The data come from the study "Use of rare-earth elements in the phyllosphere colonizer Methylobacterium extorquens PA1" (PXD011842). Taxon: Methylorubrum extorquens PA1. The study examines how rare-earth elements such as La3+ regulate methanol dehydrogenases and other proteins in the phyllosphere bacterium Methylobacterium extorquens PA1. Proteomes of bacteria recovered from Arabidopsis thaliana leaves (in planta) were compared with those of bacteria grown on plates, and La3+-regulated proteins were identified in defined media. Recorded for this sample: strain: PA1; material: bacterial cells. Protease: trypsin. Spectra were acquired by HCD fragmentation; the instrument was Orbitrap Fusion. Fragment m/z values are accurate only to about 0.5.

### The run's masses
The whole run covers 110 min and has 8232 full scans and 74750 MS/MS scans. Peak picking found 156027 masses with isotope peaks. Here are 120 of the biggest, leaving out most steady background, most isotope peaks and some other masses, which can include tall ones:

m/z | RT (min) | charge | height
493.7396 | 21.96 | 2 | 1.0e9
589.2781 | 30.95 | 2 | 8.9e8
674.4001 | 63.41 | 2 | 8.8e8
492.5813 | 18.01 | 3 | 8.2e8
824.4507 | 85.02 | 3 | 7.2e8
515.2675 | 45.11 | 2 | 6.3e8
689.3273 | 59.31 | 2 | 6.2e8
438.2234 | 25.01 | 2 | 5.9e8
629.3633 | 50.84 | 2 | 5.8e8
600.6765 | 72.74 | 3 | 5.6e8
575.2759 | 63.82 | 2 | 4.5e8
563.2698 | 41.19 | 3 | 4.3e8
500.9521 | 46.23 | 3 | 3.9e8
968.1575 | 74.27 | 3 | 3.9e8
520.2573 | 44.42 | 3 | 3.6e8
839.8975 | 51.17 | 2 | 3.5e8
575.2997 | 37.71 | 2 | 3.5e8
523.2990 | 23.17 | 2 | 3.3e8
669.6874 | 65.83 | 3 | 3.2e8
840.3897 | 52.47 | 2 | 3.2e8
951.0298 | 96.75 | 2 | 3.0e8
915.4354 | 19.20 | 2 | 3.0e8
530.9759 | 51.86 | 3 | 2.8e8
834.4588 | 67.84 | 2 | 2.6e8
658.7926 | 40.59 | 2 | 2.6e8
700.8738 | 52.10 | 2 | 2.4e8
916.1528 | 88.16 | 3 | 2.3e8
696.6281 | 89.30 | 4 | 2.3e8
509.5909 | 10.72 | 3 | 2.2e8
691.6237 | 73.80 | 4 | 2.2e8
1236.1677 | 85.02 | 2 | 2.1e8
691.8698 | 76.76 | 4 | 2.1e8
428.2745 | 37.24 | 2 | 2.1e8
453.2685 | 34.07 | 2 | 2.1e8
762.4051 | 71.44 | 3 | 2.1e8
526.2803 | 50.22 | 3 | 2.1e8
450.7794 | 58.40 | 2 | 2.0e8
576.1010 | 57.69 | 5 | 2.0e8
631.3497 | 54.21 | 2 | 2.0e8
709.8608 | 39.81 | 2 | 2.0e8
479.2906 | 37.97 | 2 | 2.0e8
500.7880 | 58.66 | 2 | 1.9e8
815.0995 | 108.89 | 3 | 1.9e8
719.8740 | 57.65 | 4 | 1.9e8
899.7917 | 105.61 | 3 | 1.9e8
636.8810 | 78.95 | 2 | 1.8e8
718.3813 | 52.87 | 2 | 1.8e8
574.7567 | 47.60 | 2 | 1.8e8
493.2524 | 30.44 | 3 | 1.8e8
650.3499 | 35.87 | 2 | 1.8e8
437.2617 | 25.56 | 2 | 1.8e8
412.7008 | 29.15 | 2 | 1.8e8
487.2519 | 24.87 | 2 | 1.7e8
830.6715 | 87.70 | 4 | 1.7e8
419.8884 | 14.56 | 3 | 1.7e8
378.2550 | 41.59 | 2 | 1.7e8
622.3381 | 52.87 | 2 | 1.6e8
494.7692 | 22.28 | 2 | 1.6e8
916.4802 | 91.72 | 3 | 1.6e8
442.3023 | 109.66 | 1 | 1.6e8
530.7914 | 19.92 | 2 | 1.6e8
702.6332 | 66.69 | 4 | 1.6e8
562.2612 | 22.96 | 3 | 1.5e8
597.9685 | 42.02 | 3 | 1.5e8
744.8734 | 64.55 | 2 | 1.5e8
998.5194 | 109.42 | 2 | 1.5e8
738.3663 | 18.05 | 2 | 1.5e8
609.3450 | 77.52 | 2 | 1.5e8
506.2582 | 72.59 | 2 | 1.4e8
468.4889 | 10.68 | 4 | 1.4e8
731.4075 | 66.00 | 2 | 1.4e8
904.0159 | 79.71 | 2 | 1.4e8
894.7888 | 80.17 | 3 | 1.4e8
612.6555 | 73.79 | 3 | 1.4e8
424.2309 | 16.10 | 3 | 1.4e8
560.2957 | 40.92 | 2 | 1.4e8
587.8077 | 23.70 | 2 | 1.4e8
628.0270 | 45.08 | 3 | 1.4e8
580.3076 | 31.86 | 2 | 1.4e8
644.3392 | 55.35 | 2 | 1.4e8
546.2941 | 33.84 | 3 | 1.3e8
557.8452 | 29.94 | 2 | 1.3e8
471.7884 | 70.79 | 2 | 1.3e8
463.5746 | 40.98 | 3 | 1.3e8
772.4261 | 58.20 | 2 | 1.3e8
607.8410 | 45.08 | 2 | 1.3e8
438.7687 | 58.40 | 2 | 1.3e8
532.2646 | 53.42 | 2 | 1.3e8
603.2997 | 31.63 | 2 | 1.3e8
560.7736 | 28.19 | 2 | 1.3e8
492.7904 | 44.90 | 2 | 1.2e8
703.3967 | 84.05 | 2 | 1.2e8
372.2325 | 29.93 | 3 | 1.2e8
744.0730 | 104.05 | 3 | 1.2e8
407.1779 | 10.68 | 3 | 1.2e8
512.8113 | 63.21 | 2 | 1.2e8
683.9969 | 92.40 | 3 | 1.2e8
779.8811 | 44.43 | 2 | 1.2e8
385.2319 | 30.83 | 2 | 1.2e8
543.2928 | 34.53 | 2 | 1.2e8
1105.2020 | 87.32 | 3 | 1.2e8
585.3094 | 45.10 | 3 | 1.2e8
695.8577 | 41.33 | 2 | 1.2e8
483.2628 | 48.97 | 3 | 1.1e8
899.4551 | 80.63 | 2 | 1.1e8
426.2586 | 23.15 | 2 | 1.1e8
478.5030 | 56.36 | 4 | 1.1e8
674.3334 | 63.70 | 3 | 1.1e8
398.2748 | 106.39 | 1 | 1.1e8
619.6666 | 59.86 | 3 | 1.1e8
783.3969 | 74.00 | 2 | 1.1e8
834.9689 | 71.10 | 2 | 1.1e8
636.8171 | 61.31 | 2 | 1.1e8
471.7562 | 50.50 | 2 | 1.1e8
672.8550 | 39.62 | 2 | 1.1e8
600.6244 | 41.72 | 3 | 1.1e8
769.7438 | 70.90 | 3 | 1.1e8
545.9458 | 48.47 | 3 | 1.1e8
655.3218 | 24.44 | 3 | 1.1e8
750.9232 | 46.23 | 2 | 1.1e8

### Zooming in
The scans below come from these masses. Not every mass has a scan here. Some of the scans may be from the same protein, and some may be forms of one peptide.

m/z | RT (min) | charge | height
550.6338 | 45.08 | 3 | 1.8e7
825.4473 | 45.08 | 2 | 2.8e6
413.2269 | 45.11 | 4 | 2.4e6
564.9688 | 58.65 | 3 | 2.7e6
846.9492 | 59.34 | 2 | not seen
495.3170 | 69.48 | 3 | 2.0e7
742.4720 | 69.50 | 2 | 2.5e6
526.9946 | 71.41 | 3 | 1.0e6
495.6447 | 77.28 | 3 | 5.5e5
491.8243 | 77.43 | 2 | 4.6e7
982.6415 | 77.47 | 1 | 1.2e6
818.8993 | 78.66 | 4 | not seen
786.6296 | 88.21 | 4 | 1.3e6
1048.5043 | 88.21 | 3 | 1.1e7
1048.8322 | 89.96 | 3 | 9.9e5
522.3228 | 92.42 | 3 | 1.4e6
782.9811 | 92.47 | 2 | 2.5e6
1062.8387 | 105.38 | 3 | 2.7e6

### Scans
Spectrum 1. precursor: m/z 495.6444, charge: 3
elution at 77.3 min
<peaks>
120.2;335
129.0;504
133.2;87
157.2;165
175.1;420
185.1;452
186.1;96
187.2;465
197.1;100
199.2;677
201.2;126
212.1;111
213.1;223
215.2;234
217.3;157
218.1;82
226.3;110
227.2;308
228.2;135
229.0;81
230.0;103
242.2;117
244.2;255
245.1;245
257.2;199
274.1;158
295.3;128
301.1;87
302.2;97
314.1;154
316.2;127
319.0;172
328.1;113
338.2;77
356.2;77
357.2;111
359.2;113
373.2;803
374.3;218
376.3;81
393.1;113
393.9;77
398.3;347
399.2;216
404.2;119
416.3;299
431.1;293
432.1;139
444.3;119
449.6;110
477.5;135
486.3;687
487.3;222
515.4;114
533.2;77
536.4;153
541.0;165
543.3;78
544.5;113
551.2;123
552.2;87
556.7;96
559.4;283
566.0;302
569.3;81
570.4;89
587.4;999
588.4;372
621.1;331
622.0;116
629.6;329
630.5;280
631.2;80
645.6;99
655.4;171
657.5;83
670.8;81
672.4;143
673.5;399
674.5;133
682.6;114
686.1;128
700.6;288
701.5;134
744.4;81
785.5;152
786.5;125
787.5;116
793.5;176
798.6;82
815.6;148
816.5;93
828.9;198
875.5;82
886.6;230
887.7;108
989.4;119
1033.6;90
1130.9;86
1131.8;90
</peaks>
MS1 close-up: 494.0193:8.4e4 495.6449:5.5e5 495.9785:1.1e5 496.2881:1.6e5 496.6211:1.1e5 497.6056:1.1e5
Identified fragments: 175.1 = y1; 274.1 = y2; 373.2 = y3; 187.2 = y3^2; 486.3 = y4; 587.4 = y5; 815.6 = y7; 886.6 = y8; 1033.6 = y9; 566.0 = y10^2; 629.6 = y11^2; 227.2 = b2; 785.5 = b7; 257.2 = y2-17; 356.2 = y3-17; 570.4 = y5-17; 338.2 = b3-17; 199.2 = a2; 120.2 = imm. F; 374.3 = y3 M+1; 487.3 = y4 M+1; 588.4 = y5 M+1; 816.5 = y7 M+1; 887.7 = y8 M+1
ID: ILKPFAN(+0.98)LTIVVR
Probability: 99%

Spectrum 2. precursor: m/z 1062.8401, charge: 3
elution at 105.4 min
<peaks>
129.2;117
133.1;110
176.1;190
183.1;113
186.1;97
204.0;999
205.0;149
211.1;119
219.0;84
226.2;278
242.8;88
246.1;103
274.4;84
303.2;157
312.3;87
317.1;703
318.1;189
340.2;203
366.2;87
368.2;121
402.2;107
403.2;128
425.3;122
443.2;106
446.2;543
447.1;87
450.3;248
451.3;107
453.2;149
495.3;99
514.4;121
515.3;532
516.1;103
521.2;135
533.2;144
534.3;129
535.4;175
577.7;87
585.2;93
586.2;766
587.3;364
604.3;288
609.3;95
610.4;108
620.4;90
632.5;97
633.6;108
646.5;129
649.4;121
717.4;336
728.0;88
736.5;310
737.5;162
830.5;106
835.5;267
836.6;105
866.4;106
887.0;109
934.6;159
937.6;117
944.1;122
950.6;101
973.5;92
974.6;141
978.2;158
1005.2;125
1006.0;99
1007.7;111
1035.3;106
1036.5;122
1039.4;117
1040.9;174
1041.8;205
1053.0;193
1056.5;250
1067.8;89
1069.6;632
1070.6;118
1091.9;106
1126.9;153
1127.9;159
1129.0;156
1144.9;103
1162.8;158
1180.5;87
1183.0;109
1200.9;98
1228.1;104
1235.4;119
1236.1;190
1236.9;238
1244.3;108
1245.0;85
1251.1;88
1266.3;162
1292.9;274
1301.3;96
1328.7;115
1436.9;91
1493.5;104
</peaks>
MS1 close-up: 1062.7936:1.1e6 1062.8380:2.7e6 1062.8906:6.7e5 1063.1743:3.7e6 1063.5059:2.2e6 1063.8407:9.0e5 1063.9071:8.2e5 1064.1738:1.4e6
Identified fragments: 303.2 = y3; 450.3 = y4; 521.2 = y5; 649.4 = y6; 736.5 = y7; 835.5 = y8; 934.6 = y9; 1162.8 = y11; 317.1 = b2; 446.2 = b3; 533.2 = b4; 604.3 = b5; 717.4 = b6; 973.5 = b9; 129.2 = y1-18; 515.3 = b4-18; 586.2 = b5-18; 176.1 = a1; 204.0 = b1 or y2; 447.1 = b3 M+1; 516.1 = b4-18 M+1; 587.3 = b5-18 M+1; 737.5 = y7 M+1; 836.6 = y8 M+1
ID: (+43.01)-C(+57.02)LESAIANAENNHDLDVDDLVVSQAFVGK
Probability: 90%

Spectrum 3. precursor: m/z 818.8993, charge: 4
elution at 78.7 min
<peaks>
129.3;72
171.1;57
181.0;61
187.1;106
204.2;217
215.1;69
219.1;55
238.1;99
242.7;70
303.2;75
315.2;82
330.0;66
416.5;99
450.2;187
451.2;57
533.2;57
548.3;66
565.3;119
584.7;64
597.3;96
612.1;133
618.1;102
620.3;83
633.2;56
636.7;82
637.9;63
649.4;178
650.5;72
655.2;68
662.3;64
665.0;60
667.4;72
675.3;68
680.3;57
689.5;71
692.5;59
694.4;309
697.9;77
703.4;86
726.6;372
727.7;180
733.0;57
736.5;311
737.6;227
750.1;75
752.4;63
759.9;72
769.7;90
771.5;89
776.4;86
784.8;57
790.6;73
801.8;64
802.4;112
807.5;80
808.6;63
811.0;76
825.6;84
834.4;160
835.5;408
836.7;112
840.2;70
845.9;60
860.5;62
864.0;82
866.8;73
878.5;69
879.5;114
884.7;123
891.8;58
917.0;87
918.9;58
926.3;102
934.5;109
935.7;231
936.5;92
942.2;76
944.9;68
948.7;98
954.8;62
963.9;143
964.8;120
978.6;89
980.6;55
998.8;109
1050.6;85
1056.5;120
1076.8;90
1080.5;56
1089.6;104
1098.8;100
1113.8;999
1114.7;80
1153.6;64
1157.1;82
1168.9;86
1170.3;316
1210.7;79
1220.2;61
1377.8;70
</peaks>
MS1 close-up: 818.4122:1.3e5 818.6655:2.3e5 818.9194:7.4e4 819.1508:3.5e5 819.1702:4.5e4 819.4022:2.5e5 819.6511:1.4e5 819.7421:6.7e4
Identified fragments: 204.2 = y2; 303.2 = y3; 450.2 = y4; 649.4 = y6; 736.5 = y7; 835.5 = y8; 934.5 = y9; 860.5 = y16^2; 802.4 = b7; 998.8 = b18^2; 1113.8 = b20^2; 1170.3 = b21^2; 187.1 = y2-17; 451.2 = y4 M+1; 650.5 = y6 M+1
ID: KC(+57.02)LESAIANAEN(+0.98)NHDLDVDDLVVSQAFVGK
Probability: 35%
Other contenders: KC(+57.02)LESAIAN(+0.98)AENNHDLDVDDLVVSQAFVGK 30%; KC(+57.02)LESAIANAENN(+0.98)HDLDVDDLVVSQAFVGK 25%
Same sequence; the site is what is uncertain.

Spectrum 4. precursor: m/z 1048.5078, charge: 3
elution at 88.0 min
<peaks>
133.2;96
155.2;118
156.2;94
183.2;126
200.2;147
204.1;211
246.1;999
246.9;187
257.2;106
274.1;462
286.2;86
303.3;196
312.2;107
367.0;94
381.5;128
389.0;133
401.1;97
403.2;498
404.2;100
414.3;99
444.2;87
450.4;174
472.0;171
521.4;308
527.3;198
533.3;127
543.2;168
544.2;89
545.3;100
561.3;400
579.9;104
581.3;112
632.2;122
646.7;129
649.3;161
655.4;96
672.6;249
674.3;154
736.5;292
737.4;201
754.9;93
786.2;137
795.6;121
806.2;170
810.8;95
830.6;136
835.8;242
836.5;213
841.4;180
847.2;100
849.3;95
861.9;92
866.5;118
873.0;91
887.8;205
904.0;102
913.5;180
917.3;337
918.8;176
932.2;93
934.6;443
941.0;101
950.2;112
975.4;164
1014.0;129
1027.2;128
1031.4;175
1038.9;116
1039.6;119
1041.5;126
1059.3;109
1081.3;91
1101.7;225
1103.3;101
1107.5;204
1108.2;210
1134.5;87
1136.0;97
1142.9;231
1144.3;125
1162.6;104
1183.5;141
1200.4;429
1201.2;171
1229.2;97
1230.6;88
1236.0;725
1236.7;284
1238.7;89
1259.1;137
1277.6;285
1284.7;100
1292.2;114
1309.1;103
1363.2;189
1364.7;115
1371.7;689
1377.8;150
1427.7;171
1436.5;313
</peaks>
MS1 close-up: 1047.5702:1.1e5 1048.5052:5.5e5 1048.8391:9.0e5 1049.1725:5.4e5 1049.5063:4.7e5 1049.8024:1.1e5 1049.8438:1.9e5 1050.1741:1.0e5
Against scan 2, this peptide measures about 43.00 Da lighter. Shared peaks include that scan's y3, y4, y5, y6, y7, y9 and y11. Moved by the same mass: scan 2's b2 to 274.1, b3 to 403.2, b5 to 561.3, b6 to 674.3.
Identified fragments: 204.1 = y2; 303.3 = y3; 450.4 = y4; 521.4 = y5; 649.3 = y6; 736.5 = y7; 934.6 = y9; 1162.6 = y11; 1277.6 = y12; 1107.5 = y20^2; 1200.4 = y22^2; 1236.0 = y23^2; 1292.2 = y24^2; 274.1 = b2; 403.2 = b3; 561.3 = b5; 674.3 = b6; 286.2 = y3-17; 543.2 = b5-18; 841.4 = b8-18; 1041.5 = b10-18; 133.2 = a1; 246.1 = a2; 404.2 = b3 M+1
ID: C(+57.02)LESAIANAENNHDLDVDDLVVSQAFVGK
Probability: 99%

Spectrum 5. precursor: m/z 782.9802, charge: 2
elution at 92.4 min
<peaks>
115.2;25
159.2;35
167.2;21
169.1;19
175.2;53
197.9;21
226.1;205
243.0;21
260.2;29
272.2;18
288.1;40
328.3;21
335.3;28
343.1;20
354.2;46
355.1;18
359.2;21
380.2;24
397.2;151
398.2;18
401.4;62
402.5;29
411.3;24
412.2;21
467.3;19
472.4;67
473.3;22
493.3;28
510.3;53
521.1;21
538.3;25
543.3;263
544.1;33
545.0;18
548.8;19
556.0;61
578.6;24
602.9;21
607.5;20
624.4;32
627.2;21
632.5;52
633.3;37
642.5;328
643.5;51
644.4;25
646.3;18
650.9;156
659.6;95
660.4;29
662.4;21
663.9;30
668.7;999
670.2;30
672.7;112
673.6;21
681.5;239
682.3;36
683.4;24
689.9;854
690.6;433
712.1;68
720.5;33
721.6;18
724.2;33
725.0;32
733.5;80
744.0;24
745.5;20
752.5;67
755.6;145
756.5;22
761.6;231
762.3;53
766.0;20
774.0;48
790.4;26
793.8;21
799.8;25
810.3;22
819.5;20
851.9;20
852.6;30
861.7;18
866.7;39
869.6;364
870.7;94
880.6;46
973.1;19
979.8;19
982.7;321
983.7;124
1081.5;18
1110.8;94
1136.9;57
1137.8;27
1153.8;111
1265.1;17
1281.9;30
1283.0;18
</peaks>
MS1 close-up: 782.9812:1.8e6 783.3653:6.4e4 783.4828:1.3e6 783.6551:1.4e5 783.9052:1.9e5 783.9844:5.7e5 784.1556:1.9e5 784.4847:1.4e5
Identified fragments: 175.2 = y1; 288.1 = y2; 401.4 = y3; 472.4 = y4; 543.3 = y5; 642.5 = y6; 755.6 = y7; 869.6 = y8; 982.7 = y9; 1153.8 = y10; 1281.9 = y11; 689.9 = y12^2; 733.5 = y13^2; 624.4 = y6-18; 852.6 = y8-17; 159.2 = a2; 774.0 = parent-18^2; 473.3 = y4 M+1; 643.5 = y6 M+1; 756.5 = y7 M+1; 870.7 = y8 M+1; 983.7 = y9 M+1; 1283.0 = y11 M+1
ID: VSPQK(+43.01)LNLVAALIR
Probability: 90%

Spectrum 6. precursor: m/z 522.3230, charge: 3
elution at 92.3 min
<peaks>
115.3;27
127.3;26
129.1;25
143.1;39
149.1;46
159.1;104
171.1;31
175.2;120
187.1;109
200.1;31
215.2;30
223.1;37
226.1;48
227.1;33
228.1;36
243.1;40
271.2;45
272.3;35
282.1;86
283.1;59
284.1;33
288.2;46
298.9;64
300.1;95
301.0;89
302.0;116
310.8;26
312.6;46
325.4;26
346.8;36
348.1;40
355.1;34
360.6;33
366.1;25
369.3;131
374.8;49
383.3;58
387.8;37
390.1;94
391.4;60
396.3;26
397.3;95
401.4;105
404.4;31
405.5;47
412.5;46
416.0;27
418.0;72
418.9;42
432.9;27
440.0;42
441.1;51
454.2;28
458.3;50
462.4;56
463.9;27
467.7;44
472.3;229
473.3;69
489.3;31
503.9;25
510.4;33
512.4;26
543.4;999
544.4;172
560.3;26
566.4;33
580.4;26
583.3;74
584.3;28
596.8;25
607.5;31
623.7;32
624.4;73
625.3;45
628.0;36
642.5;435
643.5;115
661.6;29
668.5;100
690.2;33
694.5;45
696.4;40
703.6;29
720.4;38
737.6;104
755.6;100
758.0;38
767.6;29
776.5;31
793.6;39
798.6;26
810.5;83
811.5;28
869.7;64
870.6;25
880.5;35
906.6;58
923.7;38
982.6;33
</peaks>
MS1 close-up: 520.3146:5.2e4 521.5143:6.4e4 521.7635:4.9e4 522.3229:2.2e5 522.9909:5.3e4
Same neutral mass as scan 5, in a different charge state and at about the same time. Recurring here: that scan's y2, y3, y4, y5, y6, y7, y8 and y9.
Identified fragments: 175.2 = y1; 288.2 = y2; 401.4 = y3; 472.3 = y4; 543.4 = y5; 642.5 = y6; 755.6 = y7; 869.7 = y8; 982.6 = y9; 187.1 = b2; 696.4 = b6; 810.5 = b7; 923.7 = b8; 566.4 = b5-17; 159.1 = a2; 668.5 = a6; 473.3 = y4 M+1; 544.4 = y5 M+1; 643.5 = y6 M+1; 811.5 = b7 M+1; 870.6 = y8 M+1
ID: VSPQK(+43.01)LNLVAALIR
Probability: 55%
Other contenders: (+43.01)-VSPQKLNLVAALIR 35%
Same sequence; the site is what is uncertain.

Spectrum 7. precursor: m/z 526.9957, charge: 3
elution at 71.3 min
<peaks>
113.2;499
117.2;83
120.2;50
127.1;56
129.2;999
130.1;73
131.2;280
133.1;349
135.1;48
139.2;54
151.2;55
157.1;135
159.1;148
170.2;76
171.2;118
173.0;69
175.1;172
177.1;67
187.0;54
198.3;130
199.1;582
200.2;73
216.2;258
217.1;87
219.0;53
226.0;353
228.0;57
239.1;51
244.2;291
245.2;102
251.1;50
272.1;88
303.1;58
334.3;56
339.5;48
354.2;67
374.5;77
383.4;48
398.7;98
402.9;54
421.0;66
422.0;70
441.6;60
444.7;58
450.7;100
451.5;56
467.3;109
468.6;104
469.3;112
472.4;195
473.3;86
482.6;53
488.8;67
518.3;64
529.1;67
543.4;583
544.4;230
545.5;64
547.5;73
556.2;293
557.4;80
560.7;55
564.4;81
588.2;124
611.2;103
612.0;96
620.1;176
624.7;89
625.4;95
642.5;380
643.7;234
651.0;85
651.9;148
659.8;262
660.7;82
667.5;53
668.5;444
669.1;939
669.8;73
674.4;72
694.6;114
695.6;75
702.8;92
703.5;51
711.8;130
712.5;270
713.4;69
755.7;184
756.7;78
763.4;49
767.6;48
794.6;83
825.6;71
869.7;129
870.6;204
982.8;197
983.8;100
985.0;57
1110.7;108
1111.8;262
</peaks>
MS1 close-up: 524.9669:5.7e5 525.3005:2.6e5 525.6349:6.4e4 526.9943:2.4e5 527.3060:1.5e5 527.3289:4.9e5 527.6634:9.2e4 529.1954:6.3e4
Compared with scan 5, the neutral mass is about 14.02 Da heavier. The peaks in common include that scan's y1, y4, y5, y6, y7, y8 and y9.
Identified fragments: 175.1 = y1; 472.4 = y4; 543.4 = y5; 642.5 = y6; 755.7 = y7; 869.7 = y8; 982.8 = y9; 1110.7 = y10; 556.2 = y10^2; 620.1 = y11^2; 668.5 = y12^2; 157.1 = b1; 244.2 = b2; 625.4 = y6-17; 129.2 = a1; 216.2 = a2; 469.3 = b4 or b8^2; 473.3 = y4 M+1; 544.4 = y5 M+1; 756.7 = y7 M+1; 983.8 = y9 M+1
ID: (+57.02)-VSPQKLNLVAALIR
Probability: 90%

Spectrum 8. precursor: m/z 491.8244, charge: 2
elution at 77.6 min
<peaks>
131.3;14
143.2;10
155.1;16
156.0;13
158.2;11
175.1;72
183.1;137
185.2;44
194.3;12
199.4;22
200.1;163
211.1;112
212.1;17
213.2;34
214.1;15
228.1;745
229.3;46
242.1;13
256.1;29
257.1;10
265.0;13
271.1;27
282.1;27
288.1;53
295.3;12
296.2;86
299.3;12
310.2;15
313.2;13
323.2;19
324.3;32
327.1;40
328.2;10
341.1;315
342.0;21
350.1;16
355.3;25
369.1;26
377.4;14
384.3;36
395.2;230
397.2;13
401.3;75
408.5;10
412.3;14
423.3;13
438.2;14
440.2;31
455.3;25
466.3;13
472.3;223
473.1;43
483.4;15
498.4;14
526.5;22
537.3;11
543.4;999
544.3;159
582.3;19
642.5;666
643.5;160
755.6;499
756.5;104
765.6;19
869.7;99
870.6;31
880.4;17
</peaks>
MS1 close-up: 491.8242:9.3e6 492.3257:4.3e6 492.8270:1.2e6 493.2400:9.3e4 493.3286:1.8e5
Relative to scan 7, the neutral mass is about 596.33 Da lighter. Recurring here: scan 7's y1, y4, y5, y6, y7 and y8.
Identified fragments: 175.1 = y1; 288.1 = y2; 401.3 = y3; 472.3 = y4; 543.4 = y5; 642.5 = y6; 755.6 = y7; 869.7 = y8; 228.1 = b2; 341.1 = b3; 440.2 = b4; 271.1 = y2-17; 384.3 = y3-17; 455.3 = y4-17; 526.5 = y5-17; 211.1 = b2-17; 324.3 = b3-17; 200.1 = a2; 544.3 = y5 M+1; 643.5 = y6 M+1; 756.5 = y7 M+1; 870.6 = y8 M+1
ID: LNLVAALIR
Probability: 99%

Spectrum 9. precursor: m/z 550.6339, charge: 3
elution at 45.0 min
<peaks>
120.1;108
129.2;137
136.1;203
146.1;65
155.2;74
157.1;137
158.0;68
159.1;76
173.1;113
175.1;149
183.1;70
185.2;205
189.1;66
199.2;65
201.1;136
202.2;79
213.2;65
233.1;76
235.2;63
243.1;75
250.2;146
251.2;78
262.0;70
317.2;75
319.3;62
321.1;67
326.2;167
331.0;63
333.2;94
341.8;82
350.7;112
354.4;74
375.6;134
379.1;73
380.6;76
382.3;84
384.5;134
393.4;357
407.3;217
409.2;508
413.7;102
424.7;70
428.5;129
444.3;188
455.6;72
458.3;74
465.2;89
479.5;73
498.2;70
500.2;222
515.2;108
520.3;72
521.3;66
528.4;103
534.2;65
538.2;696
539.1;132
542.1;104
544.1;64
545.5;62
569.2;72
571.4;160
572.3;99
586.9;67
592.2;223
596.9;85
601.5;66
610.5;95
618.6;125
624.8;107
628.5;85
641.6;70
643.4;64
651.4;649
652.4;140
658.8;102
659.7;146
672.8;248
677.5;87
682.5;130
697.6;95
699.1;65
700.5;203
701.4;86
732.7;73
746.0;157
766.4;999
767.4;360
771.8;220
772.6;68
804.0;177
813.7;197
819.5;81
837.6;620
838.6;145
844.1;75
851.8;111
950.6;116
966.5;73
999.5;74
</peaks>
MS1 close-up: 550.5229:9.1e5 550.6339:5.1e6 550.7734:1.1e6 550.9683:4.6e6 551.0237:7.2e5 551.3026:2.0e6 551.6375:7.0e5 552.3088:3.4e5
Identified fragments: 175.1 = y1; 409.2 = y3; 538.2 = y4; 651.4 = y5; 766.4 = y6; 837.6 = y7; 950.6 = y8; 528.4 = b5; 700.5 = b7; 350.7 = b7^2; 813.7 = b8; 407.3 = b8^2; 999.5 = b10; 520.3 = y4-18; 120.1 = imm. F; 539.1 = y4 M+1; 652.4 = y5 M+1; 701.4 = b7 M+1; 767.4 = y6 M+1; 838.6 = y7 M+1
ID: GKKVDTALADLEFSR
Probability: 99%

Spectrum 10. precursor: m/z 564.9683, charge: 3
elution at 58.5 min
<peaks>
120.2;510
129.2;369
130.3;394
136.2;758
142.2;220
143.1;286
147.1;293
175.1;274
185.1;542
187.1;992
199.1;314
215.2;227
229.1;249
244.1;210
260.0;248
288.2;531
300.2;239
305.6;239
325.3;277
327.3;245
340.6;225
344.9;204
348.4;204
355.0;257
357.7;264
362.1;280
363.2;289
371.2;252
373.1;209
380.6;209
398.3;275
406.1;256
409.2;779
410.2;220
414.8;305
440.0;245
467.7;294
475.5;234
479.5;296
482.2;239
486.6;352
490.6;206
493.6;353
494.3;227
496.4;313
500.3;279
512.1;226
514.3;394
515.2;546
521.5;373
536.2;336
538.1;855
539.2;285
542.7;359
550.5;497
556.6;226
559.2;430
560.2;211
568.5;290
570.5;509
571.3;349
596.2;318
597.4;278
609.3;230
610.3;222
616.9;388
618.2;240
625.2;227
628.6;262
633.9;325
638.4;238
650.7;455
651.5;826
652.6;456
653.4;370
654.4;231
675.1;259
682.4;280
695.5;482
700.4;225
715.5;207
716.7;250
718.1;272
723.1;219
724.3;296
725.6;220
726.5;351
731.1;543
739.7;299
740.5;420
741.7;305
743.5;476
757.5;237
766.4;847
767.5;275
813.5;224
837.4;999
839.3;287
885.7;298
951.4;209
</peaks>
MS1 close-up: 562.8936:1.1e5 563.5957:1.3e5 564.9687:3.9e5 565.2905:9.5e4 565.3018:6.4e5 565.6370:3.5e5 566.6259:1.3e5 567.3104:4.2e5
Identified fragments: 175.1 = y1; 409.2 = y3; 538.1 = y4; 651.5 = y5; 766.4 = y6; 837.4 = y7; 229.1 = b2; 743.5 = b7; 716.7 = b13^2; 244.1 = y2-18; 559.2 = parent-18^3; 120.2 = imm. F; 410.2 = y3 M+1; 539.2 = y4 M+1; 652.6 = y5 M+1; 767.5 = y6 M+1
ID: GK(+43.01)KVDTALADLEFSR
Probability: 40%
Other contenders: (+43.01)-GKKVDTALADLEFSR 40%; GKK(+43.01)VDTALADLEFSR 10%
Same sequence; the site is what is uncertain.

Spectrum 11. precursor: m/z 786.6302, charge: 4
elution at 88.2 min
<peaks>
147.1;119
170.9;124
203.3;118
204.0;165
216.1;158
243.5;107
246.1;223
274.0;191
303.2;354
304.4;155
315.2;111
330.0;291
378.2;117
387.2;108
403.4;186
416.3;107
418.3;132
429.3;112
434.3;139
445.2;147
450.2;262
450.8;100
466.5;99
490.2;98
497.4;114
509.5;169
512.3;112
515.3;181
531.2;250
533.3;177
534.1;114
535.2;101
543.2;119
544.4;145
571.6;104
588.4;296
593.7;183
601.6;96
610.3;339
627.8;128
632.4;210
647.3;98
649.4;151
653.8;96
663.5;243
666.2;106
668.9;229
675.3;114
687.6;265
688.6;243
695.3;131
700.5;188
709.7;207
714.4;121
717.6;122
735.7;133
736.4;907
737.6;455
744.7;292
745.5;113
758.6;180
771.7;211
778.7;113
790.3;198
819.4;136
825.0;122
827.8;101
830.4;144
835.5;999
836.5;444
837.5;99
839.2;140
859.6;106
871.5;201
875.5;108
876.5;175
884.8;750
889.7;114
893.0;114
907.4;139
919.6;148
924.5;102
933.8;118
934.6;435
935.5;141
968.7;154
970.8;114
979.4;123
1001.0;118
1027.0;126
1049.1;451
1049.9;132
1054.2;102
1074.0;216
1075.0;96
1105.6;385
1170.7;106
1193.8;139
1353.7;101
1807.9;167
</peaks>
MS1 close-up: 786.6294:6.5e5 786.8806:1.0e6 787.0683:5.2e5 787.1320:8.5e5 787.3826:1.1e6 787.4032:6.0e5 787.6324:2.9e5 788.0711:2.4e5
Same neutral mass as scan 4, in a different charge state and at about the same time. Shared peaks include that scan's y2, y3, y4, y6, y7 and y9.
Identified fragments: 147.1 = y1; 204.0 = y2; 303.2 = y3; 450.2 = y4; 649.4 = y6; 736.4 = y7; 835.5 = y8; 418.3 = y8^2; 934.6 = y9; 490.2 = b4; 884.8 = b16^2; 1049.1 = b19^2; 1105.6 = b20^2; 543.2 = b5-18; 875.5 = b16-18^2; 533.3 = a5; 246.1 = a2 or b4^2; 737.6 = y7 M+1; 836.5 = y8 M+1; 935.5 = y9 M+1
ID: C(+57.02)LESAIANAENNHDLDVDDLVVSQAFVGK
Probability: 99%

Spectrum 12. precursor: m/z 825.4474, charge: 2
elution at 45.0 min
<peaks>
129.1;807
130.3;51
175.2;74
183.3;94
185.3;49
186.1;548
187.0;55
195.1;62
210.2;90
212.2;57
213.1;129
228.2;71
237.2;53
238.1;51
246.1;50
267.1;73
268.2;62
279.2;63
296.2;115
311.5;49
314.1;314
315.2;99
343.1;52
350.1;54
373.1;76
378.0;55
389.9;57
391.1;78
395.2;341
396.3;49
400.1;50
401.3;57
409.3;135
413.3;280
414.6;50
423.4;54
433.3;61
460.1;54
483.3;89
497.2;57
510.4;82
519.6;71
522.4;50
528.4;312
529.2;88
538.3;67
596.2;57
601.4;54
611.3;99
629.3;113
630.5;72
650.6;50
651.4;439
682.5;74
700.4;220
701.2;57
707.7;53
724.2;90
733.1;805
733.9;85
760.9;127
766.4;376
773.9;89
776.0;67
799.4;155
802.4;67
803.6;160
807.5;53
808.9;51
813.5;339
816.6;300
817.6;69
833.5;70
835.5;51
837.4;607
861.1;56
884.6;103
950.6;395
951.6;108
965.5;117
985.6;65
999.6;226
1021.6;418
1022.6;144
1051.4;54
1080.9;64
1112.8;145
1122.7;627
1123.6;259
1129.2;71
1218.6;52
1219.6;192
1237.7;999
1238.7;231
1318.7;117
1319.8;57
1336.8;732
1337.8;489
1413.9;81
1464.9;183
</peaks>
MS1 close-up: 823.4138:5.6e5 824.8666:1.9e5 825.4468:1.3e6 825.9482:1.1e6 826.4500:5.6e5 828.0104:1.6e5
Same neutral mass as scan 9, at another charge and at about the same time. Shared peaks include that scan's b10, y1, y3, y4, y5, y6, y7 and y8.
Identified fragments: 175.2 = y1; 409.3 = y3; 538.3 = y4; 651.4 = y5; 766.4 = y6; 837.4 = y7; 950.6 = y8; 1021.6 = y9; 1122.7 = y10; 1237.7 = y11; 1336.8 = y12; 1464.9 = y13; 733.1 = y13^2; 186.1 = b2; 314.1 = b3; 413.3 = b4; 528.4 = b5; 629.3 = b6; 700.4 = b7; 813.5 = b8; 884.6 = b9; 999.6 = b10; 1112.8 = b11; 1219.6 = y11-18; 1318.7 = y12-18; 296.2 = b3-18; 510.4 = b5-18; 611.3 = b6-18; 682.5 = b7-18; 601.4 = a6; 816.6 = parent-18^2; 529.2 = b5 M+1; 701.2 = b7 M+1; 951.6 = y8 M+1; 1022.6 = y9 M+1; 1123.6 = y10 M+1; 1238.7 = y11 M+1; 1337.8 = y12 M+1
ID: GKKVDTALADLEFSR
Probability: 99%

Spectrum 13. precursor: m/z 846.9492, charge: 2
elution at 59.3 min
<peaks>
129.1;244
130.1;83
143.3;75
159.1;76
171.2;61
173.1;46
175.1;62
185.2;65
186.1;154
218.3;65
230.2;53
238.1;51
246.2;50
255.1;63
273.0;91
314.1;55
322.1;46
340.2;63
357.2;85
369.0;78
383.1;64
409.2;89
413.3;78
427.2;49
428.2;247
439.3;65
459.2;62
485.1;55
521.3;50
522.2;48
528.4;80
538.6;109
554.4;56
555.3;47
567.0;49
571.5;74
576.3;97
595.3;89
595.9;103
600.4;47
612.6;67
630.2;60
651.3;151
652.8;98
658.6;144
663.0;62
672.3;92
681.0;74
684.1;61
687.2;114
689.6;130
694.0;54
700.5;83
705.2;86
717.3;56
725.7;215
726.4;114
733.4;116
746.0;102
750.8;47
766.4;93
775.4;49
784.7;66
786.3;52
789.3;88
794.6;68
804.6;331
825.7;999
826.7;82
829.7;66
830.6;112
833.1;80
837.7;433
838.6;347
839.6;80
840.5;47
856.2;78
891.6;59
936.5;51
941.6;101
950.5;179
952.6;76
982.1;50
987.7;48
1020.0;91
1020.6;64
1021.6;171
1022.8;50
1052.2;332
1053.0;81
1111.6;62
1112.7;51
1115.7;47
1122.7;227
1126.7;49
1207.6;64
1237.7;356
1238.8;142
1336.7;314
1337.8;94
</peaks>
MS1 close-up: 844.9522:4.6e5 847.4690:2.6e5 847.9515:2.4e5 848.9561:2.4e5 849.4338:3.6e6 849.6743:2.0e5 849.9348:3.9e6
Against scan 12, this peptide measures about 43.00 Da heavier. Recurring here: scan 12's y5, y6, y7, y8, y9, y10, y11 and y12. Moved by the same mass: scan 12's b3 to 357.2, b5 to 571.5, b6 to 672.3.
Identified fragments: 175.1 = y1; 409.2 = y3; 538.6 = y4; 651.3 = y5; 766.4 = y6; 837.7 = y7; 950.5 = y8; 1021.6 = y9; 1122.7 = y10; 1237.7 = y11; 1336.7 = y12; 186.1 = b2; 357.2 = b3; 571.5 = b5; 672.3 = b6; 521.3 = y4-17; 340.2 = b3-17; 439.3 = b4-17; 554.4 = b5-17; 726.4 = b7-17; 428.2 = a4; 1022.8 = y9 M+1; 1238.8 = y11 M+1; 1337.8 = y12 M+1
ID: GKK(+43.01)VDTALADLEFSR
Probability: 70%
Other contenders: (+43.01)-GKKVDTALADLEFSR 10%; GK(+43.01)KVDTALADLEFSR 5%
Same sequence; the site is what is uncertain.

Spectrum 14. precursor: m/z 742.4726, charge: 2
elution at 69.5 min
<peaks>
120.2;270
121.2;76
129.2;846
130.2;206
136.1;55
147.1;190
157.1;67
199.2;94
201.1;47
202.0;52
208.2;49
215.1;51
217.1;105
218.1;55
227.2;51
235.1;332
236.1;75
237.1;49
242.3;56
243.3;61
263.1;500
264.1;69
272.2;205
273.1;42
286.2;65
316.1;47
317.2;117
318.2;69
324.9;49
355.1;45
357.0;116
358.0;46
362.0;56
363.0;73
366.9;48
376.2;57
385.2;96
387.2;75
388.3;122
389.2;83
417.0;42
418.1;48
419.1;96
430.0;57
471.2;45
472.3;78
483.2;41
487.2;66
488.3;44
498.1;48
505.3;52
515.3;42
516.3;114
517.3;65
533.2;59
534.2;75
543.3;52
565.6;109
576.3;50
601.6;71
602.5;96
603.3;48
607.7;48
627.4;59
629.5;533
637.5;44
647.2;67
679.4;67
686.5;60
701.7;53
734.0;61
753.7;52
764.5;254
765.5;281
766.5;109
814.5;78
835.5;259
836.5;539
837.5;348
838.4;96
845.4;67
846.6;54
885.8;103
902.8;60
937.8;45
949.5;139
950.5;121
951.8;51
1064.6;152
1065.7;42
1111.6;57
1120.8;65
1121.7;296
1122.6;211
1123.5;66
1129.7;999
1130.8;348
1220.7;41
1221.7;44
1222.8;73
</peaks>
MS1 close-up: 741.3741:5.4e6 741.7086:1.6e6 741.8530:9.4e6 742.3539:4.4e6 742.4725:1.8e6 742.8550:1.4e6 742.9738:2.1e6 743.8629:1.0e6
Relative to scan 1, the neutral mass is about 0.98 Da lighter. The peaks in common include that scan's b2, y10^2 and y11^2.
Identified fragments: 814.5 = y7; 885.8 = y8; 1129.7 = y10; 565.6 = y10^2; 629.5 = y11^2; 227.2 = b2; 157.1 = y1-18; 199.2 = a2; 120.2 = imm. F; 1130.8 = y10 M+1
ID: ILKPFANLTIVVR
Probability: 90%

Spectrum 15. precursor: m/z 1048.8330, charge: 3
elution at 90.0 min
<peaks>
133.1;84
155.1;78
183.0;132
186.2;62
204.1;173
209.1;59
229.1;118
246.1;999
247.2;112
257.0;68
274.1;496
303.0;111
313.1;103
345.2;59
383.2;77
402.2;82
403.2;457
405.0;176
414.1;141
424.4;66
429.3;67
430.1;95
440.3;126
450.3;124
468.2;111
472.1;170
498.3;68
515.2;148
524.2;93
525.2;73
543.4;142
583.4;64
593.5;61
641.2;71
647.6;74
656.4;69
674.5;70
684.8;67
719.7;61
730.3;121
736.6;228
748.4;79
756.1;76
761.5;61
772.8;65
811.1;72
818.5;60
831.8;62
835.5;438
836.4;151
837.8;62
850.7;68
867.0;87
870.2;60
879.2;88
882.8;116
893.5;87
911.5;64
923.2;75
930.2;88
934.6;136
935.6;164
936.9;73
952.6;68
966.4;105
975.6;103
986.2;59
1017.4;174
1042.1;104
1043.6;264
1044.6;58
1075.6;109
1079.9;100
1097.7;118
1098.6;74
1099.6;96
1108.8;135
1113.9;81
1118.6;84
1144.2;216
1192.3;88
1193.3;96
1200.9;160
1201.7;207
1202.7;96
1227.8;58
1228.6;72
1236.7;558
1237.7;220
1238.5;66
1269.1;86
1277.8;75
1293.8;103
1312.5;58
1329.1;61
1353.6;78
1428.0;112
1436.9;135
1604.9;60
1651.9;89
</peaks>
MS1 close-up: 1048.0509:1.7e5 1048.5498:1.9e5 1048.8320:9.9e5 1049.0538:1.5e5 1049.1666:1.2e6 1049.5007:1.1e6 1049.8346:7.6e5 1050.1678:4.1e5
Against scan 4, this peptide measures about 0.98 Da heavier. Recurring here: that scan's b2, b3, y2, y4, y9, y12 and y22^2.
Identified fragments: 204.1 = y2; 450.3 = y4; 835.5 = y8; 934.6 = y9; 1277.8 = y12; 1604.9 = y15; 986.2 = y18^2; 1043.6 = y19^2; 1200.9 = y22^2; 274.1 = b2; 403.2 = b3; 1312.5 = b24^2; 186.2 = y2-18; 472.1 = b4-18; 656.4 = b6-18; 133.1 = a1; 246.1 = a2; 836.4 = y8 M+1
ID: C(+57.02)LESAIANAEN(+0.98)NHDLDVDDLVVSQAFVGK
Probability: 60%
Other contenders: C(+57.02)LESAIANAENN(+0.98)HDLDVDDLVVSQAFVGK 35%
Same sequence; the site is what is uncertain.

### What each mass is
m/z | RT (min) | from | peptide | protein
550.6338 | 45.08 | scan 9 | GKKVDTALADLEFSR | rplV
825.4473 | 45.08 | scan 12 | GKKVDTALADLEFSR | rplV
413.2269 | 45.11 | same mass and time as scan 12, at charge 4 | GKKVDTALADLEFSR | rplV
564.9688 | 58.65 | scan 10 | GK(+43.01)KVDTALADLEFSR (site uncertain) | rplV
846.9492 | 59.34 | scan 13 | GKK(+43.01)VDTALADLEFSR (site uncertain) | rplV
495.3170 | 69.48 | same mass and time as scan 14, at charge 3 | ILKPFANLTIVVR | rplV
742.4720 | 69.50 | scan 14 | ILKPFANLTIVVR | rplV
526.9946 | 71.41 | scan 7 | (+57.02)-VSPQKLNLVAALIR | rplV
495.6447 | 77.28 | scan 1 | ILKPFAN(+0.98)LTIVVR | rplV
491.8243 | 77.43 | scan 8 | LNLVAALIR | rplV
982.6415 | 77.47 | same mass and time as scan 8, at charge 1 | LNLVAALIR | rplV
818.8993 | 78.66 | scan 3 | KC(+57.02)LESAIANAEN(+0.98)NHDLDVDDLVVSQAFVGK (site uncertain) | rplV
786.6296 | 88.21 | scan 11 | C(+57.02)LESAIANAENNHDLDVDDLVVSQAFVGK | rplV
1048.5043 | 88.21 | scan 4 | C(+57.02)LESAIANAENNHDLDVDDLVVSQAFVGK | rplV
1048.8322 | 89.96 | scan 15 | C(+57.02)LESAIANAEN(+0.98)NHDLDVDDLVVSQAFVGK (site uncertain) | rplV
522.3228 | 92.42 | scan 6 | VSPQK(+43.01)LNLVAALIR (site uncertain) | rplV
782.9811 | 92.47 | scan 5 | VSPQK(+43.01)LNLVAALIR | rplV
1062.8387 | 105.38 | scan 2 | (+43.01)-C(+57.02)LESAIANAENNHDLDVDDLVVSQAFVGK | rplV

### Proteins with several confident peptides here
- Scans 1, 2, 3, 4, 5, 6, 7, 8, 9, 10, 11, 12, 13, 14 and 15: 6 peptides of Large ribosomal subunit protein uL22 (rplV, A9W4Q6, Methylorubrum extorquens). These scans cover residues 24-52, 61-90 and 108-120 of its 127 residues.